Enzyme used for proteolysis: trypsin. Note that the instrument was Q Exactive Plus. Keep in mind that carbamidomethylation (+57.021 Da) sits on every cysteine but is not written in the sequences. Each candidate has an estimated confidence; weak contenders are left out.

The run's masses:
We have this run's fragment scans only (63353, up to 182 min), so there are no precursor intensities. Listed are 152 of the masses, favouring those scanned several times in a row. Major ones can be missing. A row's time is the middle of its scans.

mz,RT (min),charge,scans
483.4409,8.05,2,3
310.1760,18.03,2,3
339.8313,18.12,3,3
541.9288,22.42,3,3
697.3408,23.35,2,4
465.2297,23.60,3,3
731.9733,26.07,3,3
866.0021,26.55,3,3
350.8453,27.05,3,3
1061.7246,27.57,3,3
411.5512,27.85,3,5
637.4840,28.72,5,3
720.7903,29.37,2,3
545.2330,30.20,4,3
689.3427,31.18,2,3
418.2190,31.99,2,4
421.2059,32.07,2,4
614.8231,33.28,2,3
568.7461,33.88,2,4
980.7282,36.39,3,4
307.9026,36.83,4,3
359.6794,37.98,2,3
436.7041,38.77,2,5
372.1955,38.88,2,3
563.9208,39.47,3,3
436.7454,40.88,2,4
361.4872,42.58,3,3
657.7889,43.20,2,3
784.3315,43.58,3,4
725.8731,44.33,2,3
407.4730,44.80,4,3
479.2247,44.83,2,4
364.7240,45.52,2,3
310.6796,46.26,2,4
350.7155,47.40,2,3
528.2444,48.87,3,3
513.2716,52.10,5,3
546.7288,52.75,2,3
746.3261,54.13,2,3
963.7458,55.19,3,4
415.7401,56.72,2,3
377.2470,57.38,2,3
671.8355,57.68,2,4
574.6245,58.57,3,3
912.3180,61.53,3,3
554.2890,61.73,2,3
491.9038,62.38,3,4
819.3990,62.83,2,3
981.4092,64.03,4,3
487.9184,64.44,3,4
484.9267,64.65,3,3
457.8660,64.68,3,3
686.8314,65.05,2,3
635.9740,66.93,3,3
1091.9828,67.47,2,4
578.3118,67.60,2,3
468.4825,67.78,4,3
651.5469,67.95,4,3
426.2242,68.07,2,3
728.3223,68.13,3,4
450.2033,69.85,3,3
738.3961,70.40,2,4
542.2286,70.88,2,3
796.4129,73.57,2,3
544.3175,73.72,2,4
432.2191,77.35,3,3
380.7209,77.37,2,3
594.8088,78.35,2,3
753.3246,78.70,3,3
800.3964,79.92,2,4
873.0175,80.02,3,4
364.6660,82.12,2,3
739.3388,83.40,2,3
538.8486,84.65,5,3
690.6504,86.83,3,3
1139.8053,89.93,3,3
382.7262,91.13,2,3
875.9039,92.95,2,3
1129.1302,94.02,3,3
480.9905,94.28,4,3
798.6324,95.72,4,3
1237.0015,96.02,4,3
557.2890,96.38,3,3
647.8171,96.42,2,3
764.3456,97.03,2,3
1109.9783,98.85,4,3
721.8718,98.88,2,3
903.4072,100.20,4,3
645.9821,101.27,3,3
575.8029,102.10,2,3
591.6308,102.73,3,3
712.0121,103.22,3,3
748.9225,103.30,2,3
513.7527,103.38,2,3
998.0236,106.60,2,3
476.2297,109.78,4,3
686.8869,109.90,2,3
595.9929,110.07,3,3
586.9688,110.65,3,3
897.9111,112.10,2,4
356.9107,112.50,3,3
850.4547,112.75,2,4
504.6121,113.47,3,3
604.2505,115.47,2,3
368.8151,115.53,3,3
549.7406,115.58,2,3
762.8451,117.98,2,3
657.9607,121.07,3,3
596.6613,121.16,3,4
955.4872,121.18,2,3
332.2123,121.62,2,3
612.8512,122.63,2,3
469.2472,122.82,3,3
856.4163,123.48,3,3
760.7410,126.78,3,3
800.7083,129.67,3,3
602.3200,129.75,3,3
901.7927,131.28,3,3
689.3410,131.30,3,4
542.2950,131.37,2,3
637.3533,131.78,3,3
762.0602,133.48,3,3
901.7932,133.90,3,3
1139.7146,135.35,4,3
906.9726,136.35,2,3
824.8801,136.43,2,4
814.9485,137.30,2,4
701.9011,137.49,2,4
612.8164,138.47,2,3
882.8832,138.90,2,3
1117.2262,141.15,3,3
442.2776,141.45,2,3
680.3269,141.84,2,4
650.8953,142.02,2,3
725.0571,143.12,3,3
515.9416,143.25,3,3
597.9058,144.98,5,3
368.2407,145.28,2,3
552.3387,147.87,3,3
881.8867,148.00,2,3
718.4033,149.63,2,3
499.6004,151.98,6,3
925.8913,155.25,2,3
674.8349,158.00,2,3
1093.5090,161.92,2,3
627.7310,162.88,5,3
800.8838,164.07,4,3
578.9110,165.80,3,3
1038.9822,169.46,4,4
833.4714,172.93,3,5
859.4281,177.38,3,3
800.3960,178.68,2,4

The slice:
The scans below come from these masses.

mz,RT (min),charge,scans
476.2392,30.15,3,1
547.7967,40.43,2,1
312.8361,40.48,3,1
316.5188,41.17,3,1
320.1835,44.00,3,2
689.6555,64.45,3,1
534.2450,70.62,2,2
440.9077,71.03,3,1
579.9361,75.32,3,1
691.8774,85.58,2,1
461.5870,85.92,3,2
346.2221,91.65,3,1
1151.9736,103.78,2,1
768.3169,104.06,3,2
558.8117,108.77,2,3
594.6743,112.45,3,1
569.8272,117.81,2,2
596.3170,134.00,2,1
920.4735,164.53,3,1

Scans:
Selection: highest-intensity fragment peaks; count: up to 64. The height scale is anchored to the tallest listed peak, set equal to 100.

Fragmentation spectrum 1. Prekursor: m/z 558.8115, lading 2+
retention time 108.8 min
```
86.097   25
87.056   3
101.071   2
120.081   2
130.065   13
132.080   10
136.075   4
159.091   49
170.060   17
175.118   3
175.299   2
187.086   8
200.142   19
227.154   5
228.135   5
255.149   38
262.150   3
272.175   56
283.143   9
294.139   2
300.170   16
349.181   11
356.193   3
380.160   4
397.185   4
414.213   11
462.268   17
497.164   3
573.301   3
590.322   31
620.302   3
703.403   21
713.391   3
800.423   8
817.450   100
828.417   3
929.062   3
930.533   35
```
Assignments: 175.118 (y1+ +R), 262.150 (y2+ +S), 349.181 (y3+ +S), 462.268 (y4+ +L), 590.322 (y5+ +Q), 703.403 (y6+ +I), 817.450 (y7+ +N), 930.533 (y8+ +L), 300.170 (b2+ +WL), 414.213 (b3+ +N), 573.301 (y5-NH3+), 800.423 (y7-NH3+), 397.185 (b3-NH3+), 272.175 (a2+), 228.135 (LN internal), 356.193 (NIQ internal), 86.097 (immonium L/I), 87.056 (immonium N), 101.071 (immonium Q), 159.091 (immonium W)
Ranked matches: {"WLNIQLSSR": "very strong"}

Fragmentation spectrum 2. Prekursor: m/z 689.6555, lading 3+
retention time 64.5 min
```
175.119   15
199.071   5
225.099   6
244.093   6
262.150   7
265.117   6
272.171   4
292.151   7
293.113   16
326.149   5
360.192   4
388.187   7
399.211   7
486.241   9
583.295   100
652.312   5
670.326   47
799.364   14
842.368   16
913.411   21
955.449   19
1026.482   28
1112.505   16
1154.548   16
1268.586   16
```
Assignments: 175.119 (y1+ +R), 262.150 (y2+ +S), 399.211 (y3+ +H), 486.241 (y4+ +S), 583.295 (y5+ +P), 292.151 (y5++), 670.326 (y6+ +S), 799.364 (y7+ +E), 913.411 (y8+ +N), 1112.505 (y10+ +AQ), 388.187 (b3+ +[Gln->pyro-Glu]-QLY), 842.368 (b7+), 955.449 (b8+ +I), 1026.482 (b9+ +A), 1154.548 (b10+ +Q), 1268.586 (b11+ +N), 652.312 (y6-H2O+), 360.192 (a3+), 225.099 (SH internal), 244.093 (NE internal), 265.117 (YE-CO internal), 293.113 (YE internal)
Ranked matches: {"[Gln->pyro-Glu]-QLYETSHIAQNESPSHSR": "very strong"}

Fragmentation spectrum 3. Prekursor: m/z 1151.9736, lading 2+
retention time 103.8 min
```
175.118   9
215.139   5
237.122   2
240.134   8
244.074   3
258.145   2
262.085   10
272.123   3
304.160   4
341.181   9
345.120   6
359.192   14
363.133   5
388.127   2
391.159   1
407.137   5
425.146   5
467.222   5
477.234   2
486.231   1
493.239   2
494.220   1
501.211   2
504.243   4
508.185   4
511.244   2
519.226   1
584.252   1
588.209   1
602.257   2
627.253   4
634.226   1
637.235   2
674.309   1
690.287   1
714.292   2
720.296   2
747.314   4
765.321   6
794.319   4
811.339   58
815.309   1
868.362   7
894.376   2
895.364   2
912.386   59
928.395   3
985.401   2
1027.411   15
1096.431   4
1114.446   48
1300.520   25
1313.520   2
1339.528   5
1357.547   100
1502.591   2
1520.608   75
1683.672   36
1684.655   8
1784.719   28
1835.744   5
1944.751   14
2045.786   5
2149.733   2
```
Assignments: 175.118 (y1+ +R), 304.160 (y2+ +E), 467.222 (y3+ +Y), 627.253 (y4+ +C), 714.292 (y5+ +S), 811.339 (y6+ +P), 912.386 (y7+ +T), 1027.411 (y8+ +D), 1114.446 (y9+ +S), 1300.520 (y10+ +W), 1357.547 (y11+ +G), 1520.608 (y12+ +Y), 1683.672 (y13+ +Y), 1784.719 (y14+ +T), 1944.751 (y15+ +C), 2045.786 (y16+ +T), 258.145 (b3+ +GSI), 359.192 (b4+ +T), 519.226 (b5+ +C), 794.319 (y6-NH3+), 894.376 (y7-H2O+), 895.364 (y7-NH3+), 1096.431 (y9-H2O+), 1339.528 (y11-H2O+), 1502.591 (y12-H2O+), 240.134 (b3-H2O+), 341.181 (b4-H2O+), 501.211 (b5-H2O+), 602.257 (b6-H2O+), 765.321 (b7-H2O+), 985.401 (b9-H2O+), 215.139 (IT internal), 244.074 (TC-H2O internal), 262.085 (TC internal), 345.120 (PSC internal), 363.133 (TCT internal), 407.137 (CTY-H2O internal), 425.146 (CTY internal), 508.185 (PSCY internal), 588.209 (CTYY internal)
Ranked matches: {"GSITCTYYGWSDTPSCYER": "very strong"}

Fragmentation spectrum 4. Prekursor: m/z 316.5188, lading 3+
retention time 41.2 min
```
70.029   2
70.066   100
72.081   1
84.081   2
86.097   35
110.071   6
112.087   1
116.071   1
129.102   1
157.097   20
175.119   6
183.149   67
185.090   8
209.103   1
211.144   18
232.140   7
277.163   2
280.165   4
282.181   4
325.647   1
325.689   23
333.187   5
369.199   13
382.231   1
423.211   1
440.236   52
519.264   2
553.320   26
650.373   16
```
Assignments: 175.119 (y1+ +R), 232.140 (y2+ +G), 369.199 (y3+ +H), 440.236 (y4+ +A), 553.320 (y5+ +I), 277.163 (y5++), 650.373 (y6+ +P), 325.689 (y6++), 382.231 (y7++ +L), 185.090 (b2+ +SP), 423.211 (y4-NH3+), 280.165 (b3-H2O+), 157.097 (a2+), 183.149 (PL-CO internal), 209.103 (AH internal), 211.144 (PL internal), 282.181 (PIA internal), 70.066 (immonium P), 86.097 (immonium L/I), 110.071 (immonium H), 112.087 (immonium R-NH3)
Ranked matches: {"SPLPIAHGR": "very strong"}

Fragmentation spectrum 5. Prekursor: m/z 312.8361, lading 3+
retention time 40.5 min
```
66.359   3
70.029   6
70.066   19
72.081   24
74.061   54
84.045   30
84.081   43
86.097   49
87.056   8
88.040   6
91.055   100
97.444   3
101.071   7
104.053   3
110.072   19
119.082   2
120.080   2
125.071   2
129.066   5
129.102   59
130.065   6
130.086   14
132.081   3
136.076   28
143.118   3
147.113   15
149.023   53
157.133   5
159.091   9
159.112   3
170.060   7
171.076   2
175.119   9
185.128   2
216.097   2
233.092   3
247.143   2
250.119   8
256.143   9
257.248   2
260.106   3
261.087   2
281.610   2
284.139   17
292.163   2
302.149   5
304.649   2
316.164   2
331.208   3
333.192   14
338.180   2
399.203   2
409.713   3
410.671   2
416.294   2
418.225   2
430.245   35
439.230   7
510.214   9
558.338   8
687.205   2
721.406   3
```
Assignments: 147.113 (y1+ +K), 74.061 (y1++), 333.192 (y2+ +W), 430.245 (y3+ +P), 558.338 (y4+ +K), 721.406 (y5+ +Y), 418.225 (y6++ +N), 216.097 (b2+ +TN), 129.102 (y1-H2O+), 130.086 (y1-NH3+), 316.164 (y2-NH3+), 409.713 (y6-NH3++), 70.066 (immonium P), 84.081 (immonium K-NH3), 87.056 (immonium N), 136.076 (immonium Y), 159.091 (immonium W)
Ranked matches: {"TNYKPWK": "very strong"}

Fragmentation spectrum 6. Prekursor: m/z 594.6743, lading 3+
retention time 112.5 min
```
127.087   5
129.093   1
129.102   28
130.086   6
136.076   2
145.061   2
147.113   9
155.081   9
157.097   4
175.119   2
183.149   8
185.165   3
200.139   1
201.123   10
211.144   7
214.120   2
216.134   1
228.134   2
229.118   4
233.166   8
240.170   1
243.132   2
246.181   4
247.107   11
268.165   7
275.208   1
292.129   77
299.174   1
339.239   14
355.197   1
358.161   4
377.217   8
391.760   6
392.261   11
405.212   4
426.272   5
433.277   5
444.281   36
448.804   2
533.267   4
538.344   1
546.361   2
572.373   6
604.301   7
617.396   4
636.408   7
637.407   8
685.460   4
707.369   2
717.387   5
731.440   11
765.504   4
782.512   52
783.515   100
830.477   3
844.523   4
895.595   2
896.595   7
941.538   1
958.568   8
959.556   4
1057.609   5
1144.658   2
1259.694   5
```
Assignments: 147.113 (y1+ +K), 275.208 (y2+ +K), 433.277 (y4+ +AS), 546.361 (y5+ +L), 617.396 (y6+ +A), 731.440 (y7+ +N), 844.523 (y8+ +I), 958.568 (y9+ +N), 1144.658 (y11+ +SV), 1259.694 (y12+ +D), 157.097 (b2+ +GV), 214.120 (b3+ +G), 130.086 (y1-NH3+), 941.538 (y9-NH3+), 707.369 (b8-H2O+), 129.102 (a2+)
Ranked matches: {"GVGPLVDSVNINALASKK": "very strong"}

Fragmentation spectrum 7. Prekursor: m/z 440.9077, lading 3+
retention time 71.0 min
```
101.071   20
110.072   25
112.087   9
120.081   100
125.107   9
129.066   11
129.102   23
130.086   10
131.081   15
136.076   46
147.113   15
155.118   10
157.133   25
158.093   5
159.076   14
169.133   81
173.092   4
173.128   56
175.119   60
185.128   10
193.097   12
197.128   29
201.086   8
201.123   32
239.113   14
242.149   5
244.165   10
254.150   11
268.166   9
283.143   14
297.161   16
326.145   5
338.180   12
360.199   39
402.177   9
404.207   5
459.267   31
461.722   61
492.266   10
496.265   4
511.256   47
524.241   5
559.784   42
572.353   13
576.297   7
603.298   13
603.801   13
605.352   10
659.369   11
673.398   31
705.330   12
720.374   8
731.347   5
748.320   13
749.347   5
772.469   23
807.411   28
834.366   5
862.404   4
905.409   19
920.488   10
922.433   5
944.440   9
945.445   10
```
Assignments: 175.119 (y1+ +R), 360.199 (y3+ +GQ), 459.267 (y4+ +V), 572.353 (y5+ +I), 673.398 (y6+ +T), 772.469 (y7+ +V), 158.093 (y1-NH3+), 731.347 (b6-H2O+), 283.143 (a2+), 338.180 (THV internal), 402.177 (YTH internal), 101.071 (immonium Q), 110.072 (immonium H), 112.087 (immonium R-NH3), 120.081 (immonium F), 136.076 (immonium Y)
Ranked matches: {"FYTHVTIVGQR": "strong"}

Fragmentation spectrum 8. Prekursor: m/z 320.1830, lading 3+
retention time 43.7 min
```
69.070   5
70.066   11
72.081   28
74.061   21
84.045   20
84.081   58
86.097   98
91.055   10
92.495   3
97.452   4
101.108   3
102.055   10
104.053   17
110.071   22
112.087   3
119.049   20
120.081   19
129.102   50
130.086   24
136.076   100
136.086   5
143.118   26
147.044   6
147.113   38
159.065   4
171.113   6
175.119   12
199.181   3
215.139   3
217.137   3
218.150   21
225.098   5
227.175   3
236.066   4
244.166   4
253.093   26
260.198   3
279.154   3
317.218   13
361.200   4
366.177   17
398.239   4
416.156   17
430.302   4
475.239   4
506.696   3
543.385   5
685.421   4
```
Assignments: 147.113 (y1+ +K), 74.061 (y1++), 218.150 (y2+ +A), 317.218 (y3+ +V), 430.302 (y4+ +I), 543.385 (y5+ +I), 398.239 (y7++ +DH), 416.156 (b3+ +YDH), 129.102 (y1-H2O+), 130.086 (y1-NH3+), 143.118 (VA-CO internal), 171.113 (VA internal), 199.181 (II-CO internal), 225.098 (DH-CO internal), 227.175 (II internal), 253.093 (DH internal), 366.177 (DHI internal), 72.081 (immonium V), 84.081 (immonium K-NH3), 86.097 (immonium L/I), 101.108 (immonium K), 110.071 (immonium H), 136.076 (immonium Y)
Ranked matches: {"YDHIIVAK": "very strong"}

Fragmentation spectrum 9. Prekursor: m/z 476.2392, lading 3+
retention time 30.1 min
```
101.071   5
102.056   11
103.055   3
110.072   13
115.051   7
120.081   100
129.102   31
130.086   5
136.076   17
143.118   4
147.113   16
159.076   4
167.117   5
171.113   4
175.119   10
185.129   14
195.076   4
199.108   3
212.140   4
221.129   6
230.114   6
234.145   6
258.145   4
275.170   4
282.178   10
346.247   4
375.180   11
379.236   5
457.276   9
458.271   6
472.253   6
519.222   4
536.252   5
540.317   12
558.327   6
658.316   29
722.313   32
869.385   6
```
Assignments: 147.113 (y1+ +K), 275.170 (y2+ +Q), 536.252 (y4+ +NM[Oxidation]), 722.313 (y6+ +GE), 869.385 (y7+ +F), 457.276 (b4+), 558.327 (b5+ +T), 129.102 (y1-H2O+), 130.086 (y1-NH3+), 258.145 (y2-NH3+), 472.253 (y4-CH4SO+), 519.222 (y4-NH3+), 658.316 (y6-CH4SO+), 540.317 (b5-H2O+), 230.114 (TQ internal), 101.071 (immonium Q), 102.056 (immonium E), 120.081 (immonium F)
Ranked matches: {"KVTQTFGENM[Oxidation]QK": "very strong"}

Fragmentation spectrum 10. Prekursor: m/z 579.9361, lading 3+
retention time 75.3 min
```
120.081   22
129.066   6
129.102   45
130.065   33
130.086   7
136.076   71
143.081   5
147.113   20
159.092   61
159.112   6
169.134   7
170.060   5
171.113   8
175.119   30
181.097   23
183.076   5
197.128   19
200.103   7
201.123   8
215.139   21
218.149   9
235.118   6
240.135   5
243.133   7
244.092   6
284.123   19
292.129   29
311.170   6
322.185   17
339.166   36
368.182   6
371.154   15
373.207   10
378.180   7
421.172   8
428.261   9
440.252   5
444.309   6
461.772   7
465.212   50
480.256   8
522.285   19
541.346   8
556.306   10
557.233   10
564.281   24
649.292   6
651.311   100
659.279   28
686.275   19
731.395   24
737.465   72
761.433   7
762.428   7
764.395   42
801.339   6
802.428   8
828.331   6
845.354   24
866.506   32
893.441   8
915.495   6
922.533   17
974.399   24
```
Assignments: 147.113 (y1+ +K), 218.149 (y2+ +A), 378.180 (y3+ +C), 465.212 (y4+ +S), 564.281 (y5+ +V), 651.311 (y6+ +S), 764.395 (y7+ +I), 893.441 (y8+ +E), 659.279 (b6+), 845.354 (b7+ +W), 974.399 (b8+ +E), 129.102 (y1-H2O+), 130.086 (y1-NH3+), 201.123 (y2-NH3+), 828.331 (b7-NH3+), 371.154 (PSGE internal), 557.233 (PSGEW internal), 686.275 (PSGEWE internal), 159.092 (immonium W)
Ranked matches: {"CKPSGEWEISVSCAK": "very strong"}

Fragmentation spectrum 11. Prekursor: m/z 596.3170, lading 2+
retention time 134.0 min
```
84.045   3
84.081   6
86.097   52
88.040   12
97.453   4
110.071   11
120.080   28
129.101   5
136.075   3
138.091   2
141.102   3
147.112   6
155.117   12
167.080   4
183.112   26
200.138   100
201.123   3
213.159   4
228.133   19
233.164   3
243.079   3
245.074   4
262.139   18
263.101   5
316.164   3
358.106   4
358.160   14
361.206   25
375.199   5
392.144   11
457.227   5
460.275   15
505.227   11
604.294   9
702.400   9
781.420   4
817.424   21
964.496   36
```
Assignments: 147.112 (y1+ +K), 262.139 (y2+ +D), 361.206 (y3+ +V), 460.275 (y4+ +V), 702.400 (y6+ +EL), 817.424 (y7+ +D), 964.496 (y8+ +F), 228.133 (b2+ +NL), 375.199 (b3+ +F), 129.101 (y1-H2O+), 200.138 (a2+), 213.159 (LV internal), 245.074 (DE internal), 263.101 (FD internal), 358.160 (DEL internal), 392.144 (FDE internal), 457.227 (DELV internal), 505.227 (LFDE internal), 84.045 (immonium E-H2O), 84.081 (immonium K-NH3), 86.097 (immonium L/I), 88.040 (immonium D), 120.080 (immonium F)
Ranked matches: {"NLFDELVVDK": "very strong"}

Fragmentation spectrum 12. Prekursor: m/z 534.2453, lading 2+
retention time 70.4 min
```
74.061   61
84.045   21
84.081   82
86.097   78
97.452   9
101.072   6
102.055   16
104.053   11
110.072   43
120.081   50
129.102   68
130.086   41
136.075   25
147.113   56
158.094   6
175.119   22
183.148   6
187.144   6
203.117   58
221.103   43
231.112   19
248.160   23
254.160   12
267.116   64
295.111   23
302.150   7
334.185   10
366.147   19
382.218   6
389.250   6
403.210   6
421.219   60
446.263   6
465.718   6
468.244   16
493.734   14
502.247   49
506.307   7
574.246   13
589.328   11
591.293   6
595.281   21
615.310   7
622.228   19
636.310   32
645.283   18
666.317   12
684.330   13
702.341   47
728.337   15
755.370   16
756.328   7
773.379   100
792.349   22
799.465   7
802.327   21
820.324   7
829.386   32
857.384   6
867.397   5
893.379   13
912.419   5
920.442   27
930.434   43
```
Assignments: nothing assigned
Ranked matches: none found

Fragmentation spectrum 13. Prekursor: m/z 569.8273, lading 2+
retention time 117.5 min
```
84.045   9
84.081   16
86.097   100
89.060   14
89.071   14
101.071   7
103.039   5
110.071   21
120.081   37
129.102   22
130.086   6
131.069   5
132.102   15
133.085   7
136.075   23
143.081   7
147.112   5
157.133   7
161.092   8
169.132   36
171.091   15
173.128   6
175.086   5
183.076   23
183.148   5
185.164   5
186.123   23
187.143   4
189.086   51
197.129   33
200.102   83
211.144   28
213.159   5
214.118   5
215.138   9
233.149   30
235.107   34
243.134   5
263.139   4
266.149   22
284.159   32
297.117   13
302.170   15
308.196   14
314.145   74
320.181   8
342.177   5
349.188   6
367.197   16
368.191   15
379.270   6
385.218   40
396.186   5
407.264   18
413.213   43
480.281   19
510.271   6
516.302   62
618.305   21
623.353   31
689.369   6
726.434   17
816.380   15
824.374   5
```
Assignments: 132.102 (y1+ +L), 233.149 (y2+ +T), 320.181 (y3+ +S), 516.302 (y5+ +PV), 726.434 (y7+ +PL), 200.102 (b2+ +AQ), 314.145 (b3+ +N), 413.213 (b4+ +V), 510.271 (b5+ +P), 623.353 (b6+ +L), 215.138 (y2-H2O+), 302.170 (y3-H2O+), 183.076 (b2-NH3+), 297.117 (b3-NH3+), 396.186 (b4-NH3+), 385.218 (a4+), 161.092 (ST-CO internal), 169.132 (VP-CO internal), 183.148 (PL-CO internal), 186.123 (NV-CO internal), 189.086 (ST internal), 197.129 (VP internal), 211.144 (PL internal), 214.118 (NV internal), 266.149 (PVS-H2O internal), 284.159 (PVS internal), 308.196 (PLP internal), 342.177 (QNV internal), 407.264 (VPLP internal), 84.045 (immonium Q-NH3), 86.097 (immonium L/I), 101.071 (immonium Q)
Ranked matches: {"AQNVPLPVSTL": "very strong"}

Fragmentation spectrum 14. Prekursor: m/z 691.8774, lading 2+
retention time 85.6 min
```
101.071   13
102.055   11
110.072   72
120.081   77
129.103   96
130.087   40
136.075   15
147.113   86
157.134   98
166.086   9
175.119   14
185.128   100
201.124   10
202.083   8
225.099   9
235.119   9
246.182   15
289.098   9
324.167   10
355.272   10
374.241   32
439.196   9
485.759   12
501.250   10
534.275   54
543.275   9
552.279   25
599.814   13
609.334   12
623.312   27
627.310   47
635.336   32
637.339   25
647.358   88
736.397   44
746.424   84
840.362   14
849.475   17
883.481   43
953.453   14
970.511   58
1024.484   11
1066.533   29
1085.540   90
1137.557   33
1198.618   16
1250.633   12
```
Assignments: 147.113 (y1+ +K), 246.182 (y2+ +V), 374.241 (y4+ +GA), 534.275 (y5+ +C), 647.358 (y6+ +L), 746.424 (y7+ +V), 883.481 (y8+ +H), 970.511 (y9+ +S), 485.759 (y9++), 1085.540 (y10+ +D), 543.275 (y10++), 1198.618 (y11+ +I), 599.814 (y11++), 635.336 (y12++ +A), 185.128 (b2+ +IA), 637.339 (b6+), 736.397 (b7+ +V), 849.475 (b8+ +L), 1066.533 (b10+ +CG), 1137.557 (b11+ +A), 129.103 (y1-H2O+), 130.087 (y1-NH3+), 157.134 (a2+), 609.334 (a6+), 225.099 (SH internal), 289.098 (CGA internal), 324.167 (SHV internal), 439.196 (DSHV internal), 110.072 (immonium H)
Ranked matches: {"IAIDSHVLCGAVK": "very strong"}

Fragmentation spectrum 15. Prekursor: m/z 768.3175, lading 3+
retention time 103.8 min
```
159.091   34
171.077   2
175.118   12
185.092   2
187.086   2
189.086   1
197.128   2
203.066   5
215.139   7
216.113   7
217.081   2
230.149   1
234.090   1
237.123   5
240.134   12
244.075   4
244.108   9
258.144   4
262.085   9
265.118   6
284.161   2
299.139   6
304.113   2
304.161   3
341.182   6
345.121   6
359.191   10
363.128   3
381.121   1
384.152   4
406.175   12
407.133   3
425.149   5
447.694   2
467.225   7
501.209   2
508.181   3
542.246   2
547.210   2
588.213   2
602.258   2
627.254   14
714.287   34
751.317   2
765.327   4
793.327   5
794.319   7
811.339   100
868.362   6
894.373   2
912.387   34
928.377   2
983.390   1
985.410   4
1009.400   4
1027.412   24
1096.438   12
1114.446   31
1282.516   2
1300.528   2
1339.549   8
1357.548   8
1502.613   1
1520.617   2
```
The same neutral mass as scan 3, in a different charge state and at about the same time. Recurring here: scan 3's y5+, y6+, y7+, y8+, y9+, y10+, y11+ and y12+.
Assignments: 175.118 (y1+ +R), 304.161 (y2+ +E), 467.225 (y3+ +Y), 627.254 (y4+ +C), 714.287 (y5+ +S), 811.339 (y6+ +P), 406.175 (y6++), 912.387 (y7+ +T), 1027.412 (y8+ +D), 1114.446 (y9+ +S), 1300.528 (y10+ +W), 1357.548 (y11+ +G), 1520.617 (y12+ +Y), 258.144 (b3+ +GSI), 359.191 (b4+ +T), 793.327 (y6-H2O+), 794.319 (y6-NH3+), 894.373 (y7-H2O+), 447.694 (y7-H2O++), 1009.400 (y8-H2O+), 1096.438 (y9-H2O+), 1282.516 (y10-H2O+), 240.134 (b3-H2O+), 341.182 (b4-H2O+), 501.209 (b5-H2O+), 602.258 (b6-H2O+), 765.327 (b7-H2O+), 928.377 (b8-H2O+), 985.410 (b9-H2O+), 230.149 (a3+), 185.092 (PS internal), 189.086 (DT-CO internal), 197.128 (IT-H2O internal), 203.066 (SD internal), 215.139 (IT internal), 216.113 (GW-CO internal), 217.081 (DT internal), 234.090 (TC-CO internal), 237.123 (TY-CO internal), 244.075 (TC-H2O internal), 244.108 (GW internal), 262.085 (TC internal), 265.118 (TY internal), 304.113 (SDT internal), 345.121 (PSC internal), 384.152 (YYG internal), 425.149 (CTY internal), 588.213 (CTYY internal), 159.091 (immonium W)
Ranked matches: {"GSITCTYYGWSDTPSCYER": "very strong"}

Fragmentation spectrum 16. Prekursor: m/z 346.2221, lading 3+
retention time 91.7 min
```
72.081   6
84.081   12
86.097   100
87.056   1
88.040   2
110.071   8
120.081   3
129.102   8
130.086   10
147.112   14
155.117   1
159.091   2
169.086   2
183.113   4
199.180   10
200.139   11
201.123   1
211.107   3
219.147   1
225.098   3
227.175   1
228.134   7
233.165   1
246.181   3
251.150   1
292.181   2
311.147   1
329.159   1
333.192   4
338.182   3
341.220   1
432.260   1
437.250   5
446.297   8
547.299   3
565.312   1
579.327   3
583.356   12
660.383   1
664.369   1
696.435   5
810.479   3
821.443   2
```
Assignments: 147.112 (y1+ +K), 246.181 (y2+ +V), 446.297 (y4+ +SL), 583.356 (y5+ +H), 292.181 (y5++), 696.435 (y6+ +I), 810.479 (y7+ +N), 227.175 (b2+ +LL), 341.220 (b3+ +N), 129.102 (y1-H2O+), 130.086 (y1-NH3+), 660.383 (b6-H2O+), 199.180 (a2+), 183.113 (SL-H2O internal), 200.139 (LN-CO internal), 201.123 (SL internal), 225.098 (HS internal), 228.134 (LN internal), 251.150 (IH internal), 338.182 (IHS internal), 437.250 (HSLV internal), 72.081 (immonium V), 84.081 (immonium K-NH3), 86.097 (immonium L/I), 87.056 (immonium N), 110.071 (immonium H)
Ranked matches: {"LLNIHSLVK": "very strong"}

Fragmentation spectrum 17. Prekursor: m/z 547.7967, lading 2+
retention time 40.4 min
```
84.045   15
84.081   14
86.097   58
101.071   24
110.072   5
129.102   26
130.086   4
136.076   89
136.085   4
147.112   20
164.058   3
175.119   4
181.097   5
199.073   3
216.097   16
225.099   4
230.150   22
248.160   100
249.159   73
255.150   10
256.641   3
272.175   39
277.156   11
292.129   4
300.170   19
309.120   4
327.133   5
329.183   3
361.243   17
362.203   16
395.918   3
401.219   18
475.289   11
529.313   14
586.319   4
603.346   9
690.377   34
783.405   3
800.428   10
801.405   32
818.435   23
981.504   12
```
Assignments: 147.112 (y1+ +K), 248.160 (y2+ +T), 362.203 (y3+ +N), 475.289 (y4+ +L), 603.346 (y5+ +Q), 690.377 (y6+ +S), 818.435 (y7+ +Q), 981.504 (y8+ +Y), 277.156 (b2+ +LY), 129.102 (y1-H2O+), 130.086 (y1-NH3+), 230.150 (y2-H2O+), 586.319 (y5-NH3+), 800.428 (y7-H2O+), 801.405 (y7-NH3+), 249.159 (a2+), 216.097 (QS internal), 292.129 (YQ internal), 329.183 (SQL internal), 84.045 (immonium Q-NH3), 84.081 (immonium K-NH3), 86.097 (immonium L/I), 101.071 (immonium Q), 136.076 (immonium Y)
Ranked matches: {"LYQSQLNTK": "very strong"}

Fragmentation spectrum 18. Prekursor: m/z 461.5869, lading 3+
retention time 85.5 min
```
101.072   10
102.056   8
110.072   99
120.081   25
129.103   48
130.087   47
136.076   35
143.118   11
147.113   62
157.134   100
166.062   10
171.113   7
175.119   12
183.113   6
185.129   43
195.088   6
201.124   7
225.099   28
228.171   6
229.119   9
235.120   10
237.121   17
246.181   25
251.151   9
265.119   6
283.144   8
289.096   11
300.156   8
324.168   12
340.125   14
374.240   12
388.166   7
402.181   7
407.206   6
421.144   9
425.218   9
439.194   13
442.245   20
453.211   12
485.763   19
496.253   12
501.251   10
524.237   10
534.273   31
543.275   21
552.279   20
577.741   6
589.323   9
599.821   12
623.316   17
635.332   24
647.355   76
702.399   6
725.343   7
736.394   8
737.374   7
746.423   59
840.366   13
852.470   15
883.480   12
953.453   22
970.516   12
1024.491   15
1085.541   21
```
Same neutral mass as scan 14, at another charge and at about the same time. The peaks in common include scan 14's y7+, y8+, y9+, y9++, y10+, y10++, y11++ and y12++.
Assignments: 147.113 (y1+ +K), 246.181 (y2+ +V), 374.240 (y4+ +GA), 534.273 (y5+ +C), 647.355 (y6+ +L), 746.423 (y7+ +V), 883.480 (y8+ +H), 442.245 (y8++), 970.516 (y9+ +S), 485.763 (y9++), 1085.541 (y10+ +D), 543.275 (y10++), 599.821 (y11++ +I), 635.332 (y12++ +A), 185.129 (b2+ +IA), 736.394 (b7+), 129.103 (y1-H2O+), 130.087 (y1-NH3+), 228.171 (y2-H2O+), 496.253 (b9-H2O++), 157.134 (a2+), 143.118 (AV-CO internal), 171.113 (AV internal), 201.124 (ID-CO internal), 225.099 (SH internal), 229.119 (ID internal), 289.096 (CGA internal), 300.156 (AID internal), 324.168 (SHV internal), 340.125 (DSH internal), 388.166 (CGAV internal), 402.181 (LCGA internal), 439.194 (DSHV internal), 453.211 (IDSH internal), 110.072 (immonium H)
Ranked matches: {"IAIDSHVLCGAVK": "very strong"}

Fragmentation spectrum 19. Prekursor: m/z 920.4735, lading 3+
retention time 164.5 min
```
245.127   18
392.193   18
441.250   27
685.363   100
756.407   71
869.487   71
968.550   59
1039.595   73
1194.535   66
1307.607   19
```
Assignments: 441.250 (y3+ +FFK), 685.363 (y5+ +PF), 756.407 (y6+ +A), 869.487 (y7+ +I), 968.550 (y8+ +V), 1039.595 (y9+ +A), 1194.535 (b11+), 1307.607 (b12+ +I), 245.127 (PF internal), 392.193 (PFF internal)
Ranked matches: {"ESQELAQHAAEIGADGIAVIAPFFFK": "strong"}

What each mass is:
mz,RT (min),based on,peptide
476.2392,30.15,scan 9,KVTQTFGENM[Oxidation]QK
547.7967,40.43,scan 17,LYQSQLNTK
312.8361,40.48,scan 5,TNYKPWK
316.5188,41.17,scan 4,SPLPIAHGR
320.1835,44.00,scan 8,YDHIIVAK
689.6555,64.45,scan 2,[Gln->pyro-Glu]-QLYETSHIAQNESPSHSR
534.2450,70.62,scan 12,unknown
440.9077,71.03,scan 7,FYTHVTIVGQR
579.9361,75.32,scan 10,CKPSGEWEISVSCAK
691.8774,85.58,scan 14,IAIDSHVLCGAVK
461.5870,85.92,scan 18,IAIDSHVLCGAVK
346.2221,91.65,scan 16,LLNIHSLVK
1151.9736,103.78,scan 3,GSITCTYYGWSDTPSCYER
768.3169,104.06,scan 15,GSITCTYYGWSDTPSCYER
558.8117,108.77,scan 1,WLNIQLSSR
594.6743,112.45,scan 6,GVGPLVDSVNINALASKK
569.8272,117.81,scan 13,AQNVPLPVSTL
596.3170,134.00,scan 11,NLFDELVVDK
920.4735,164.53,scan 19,ESQELAQHAAEIGADGIAVIAPFFFK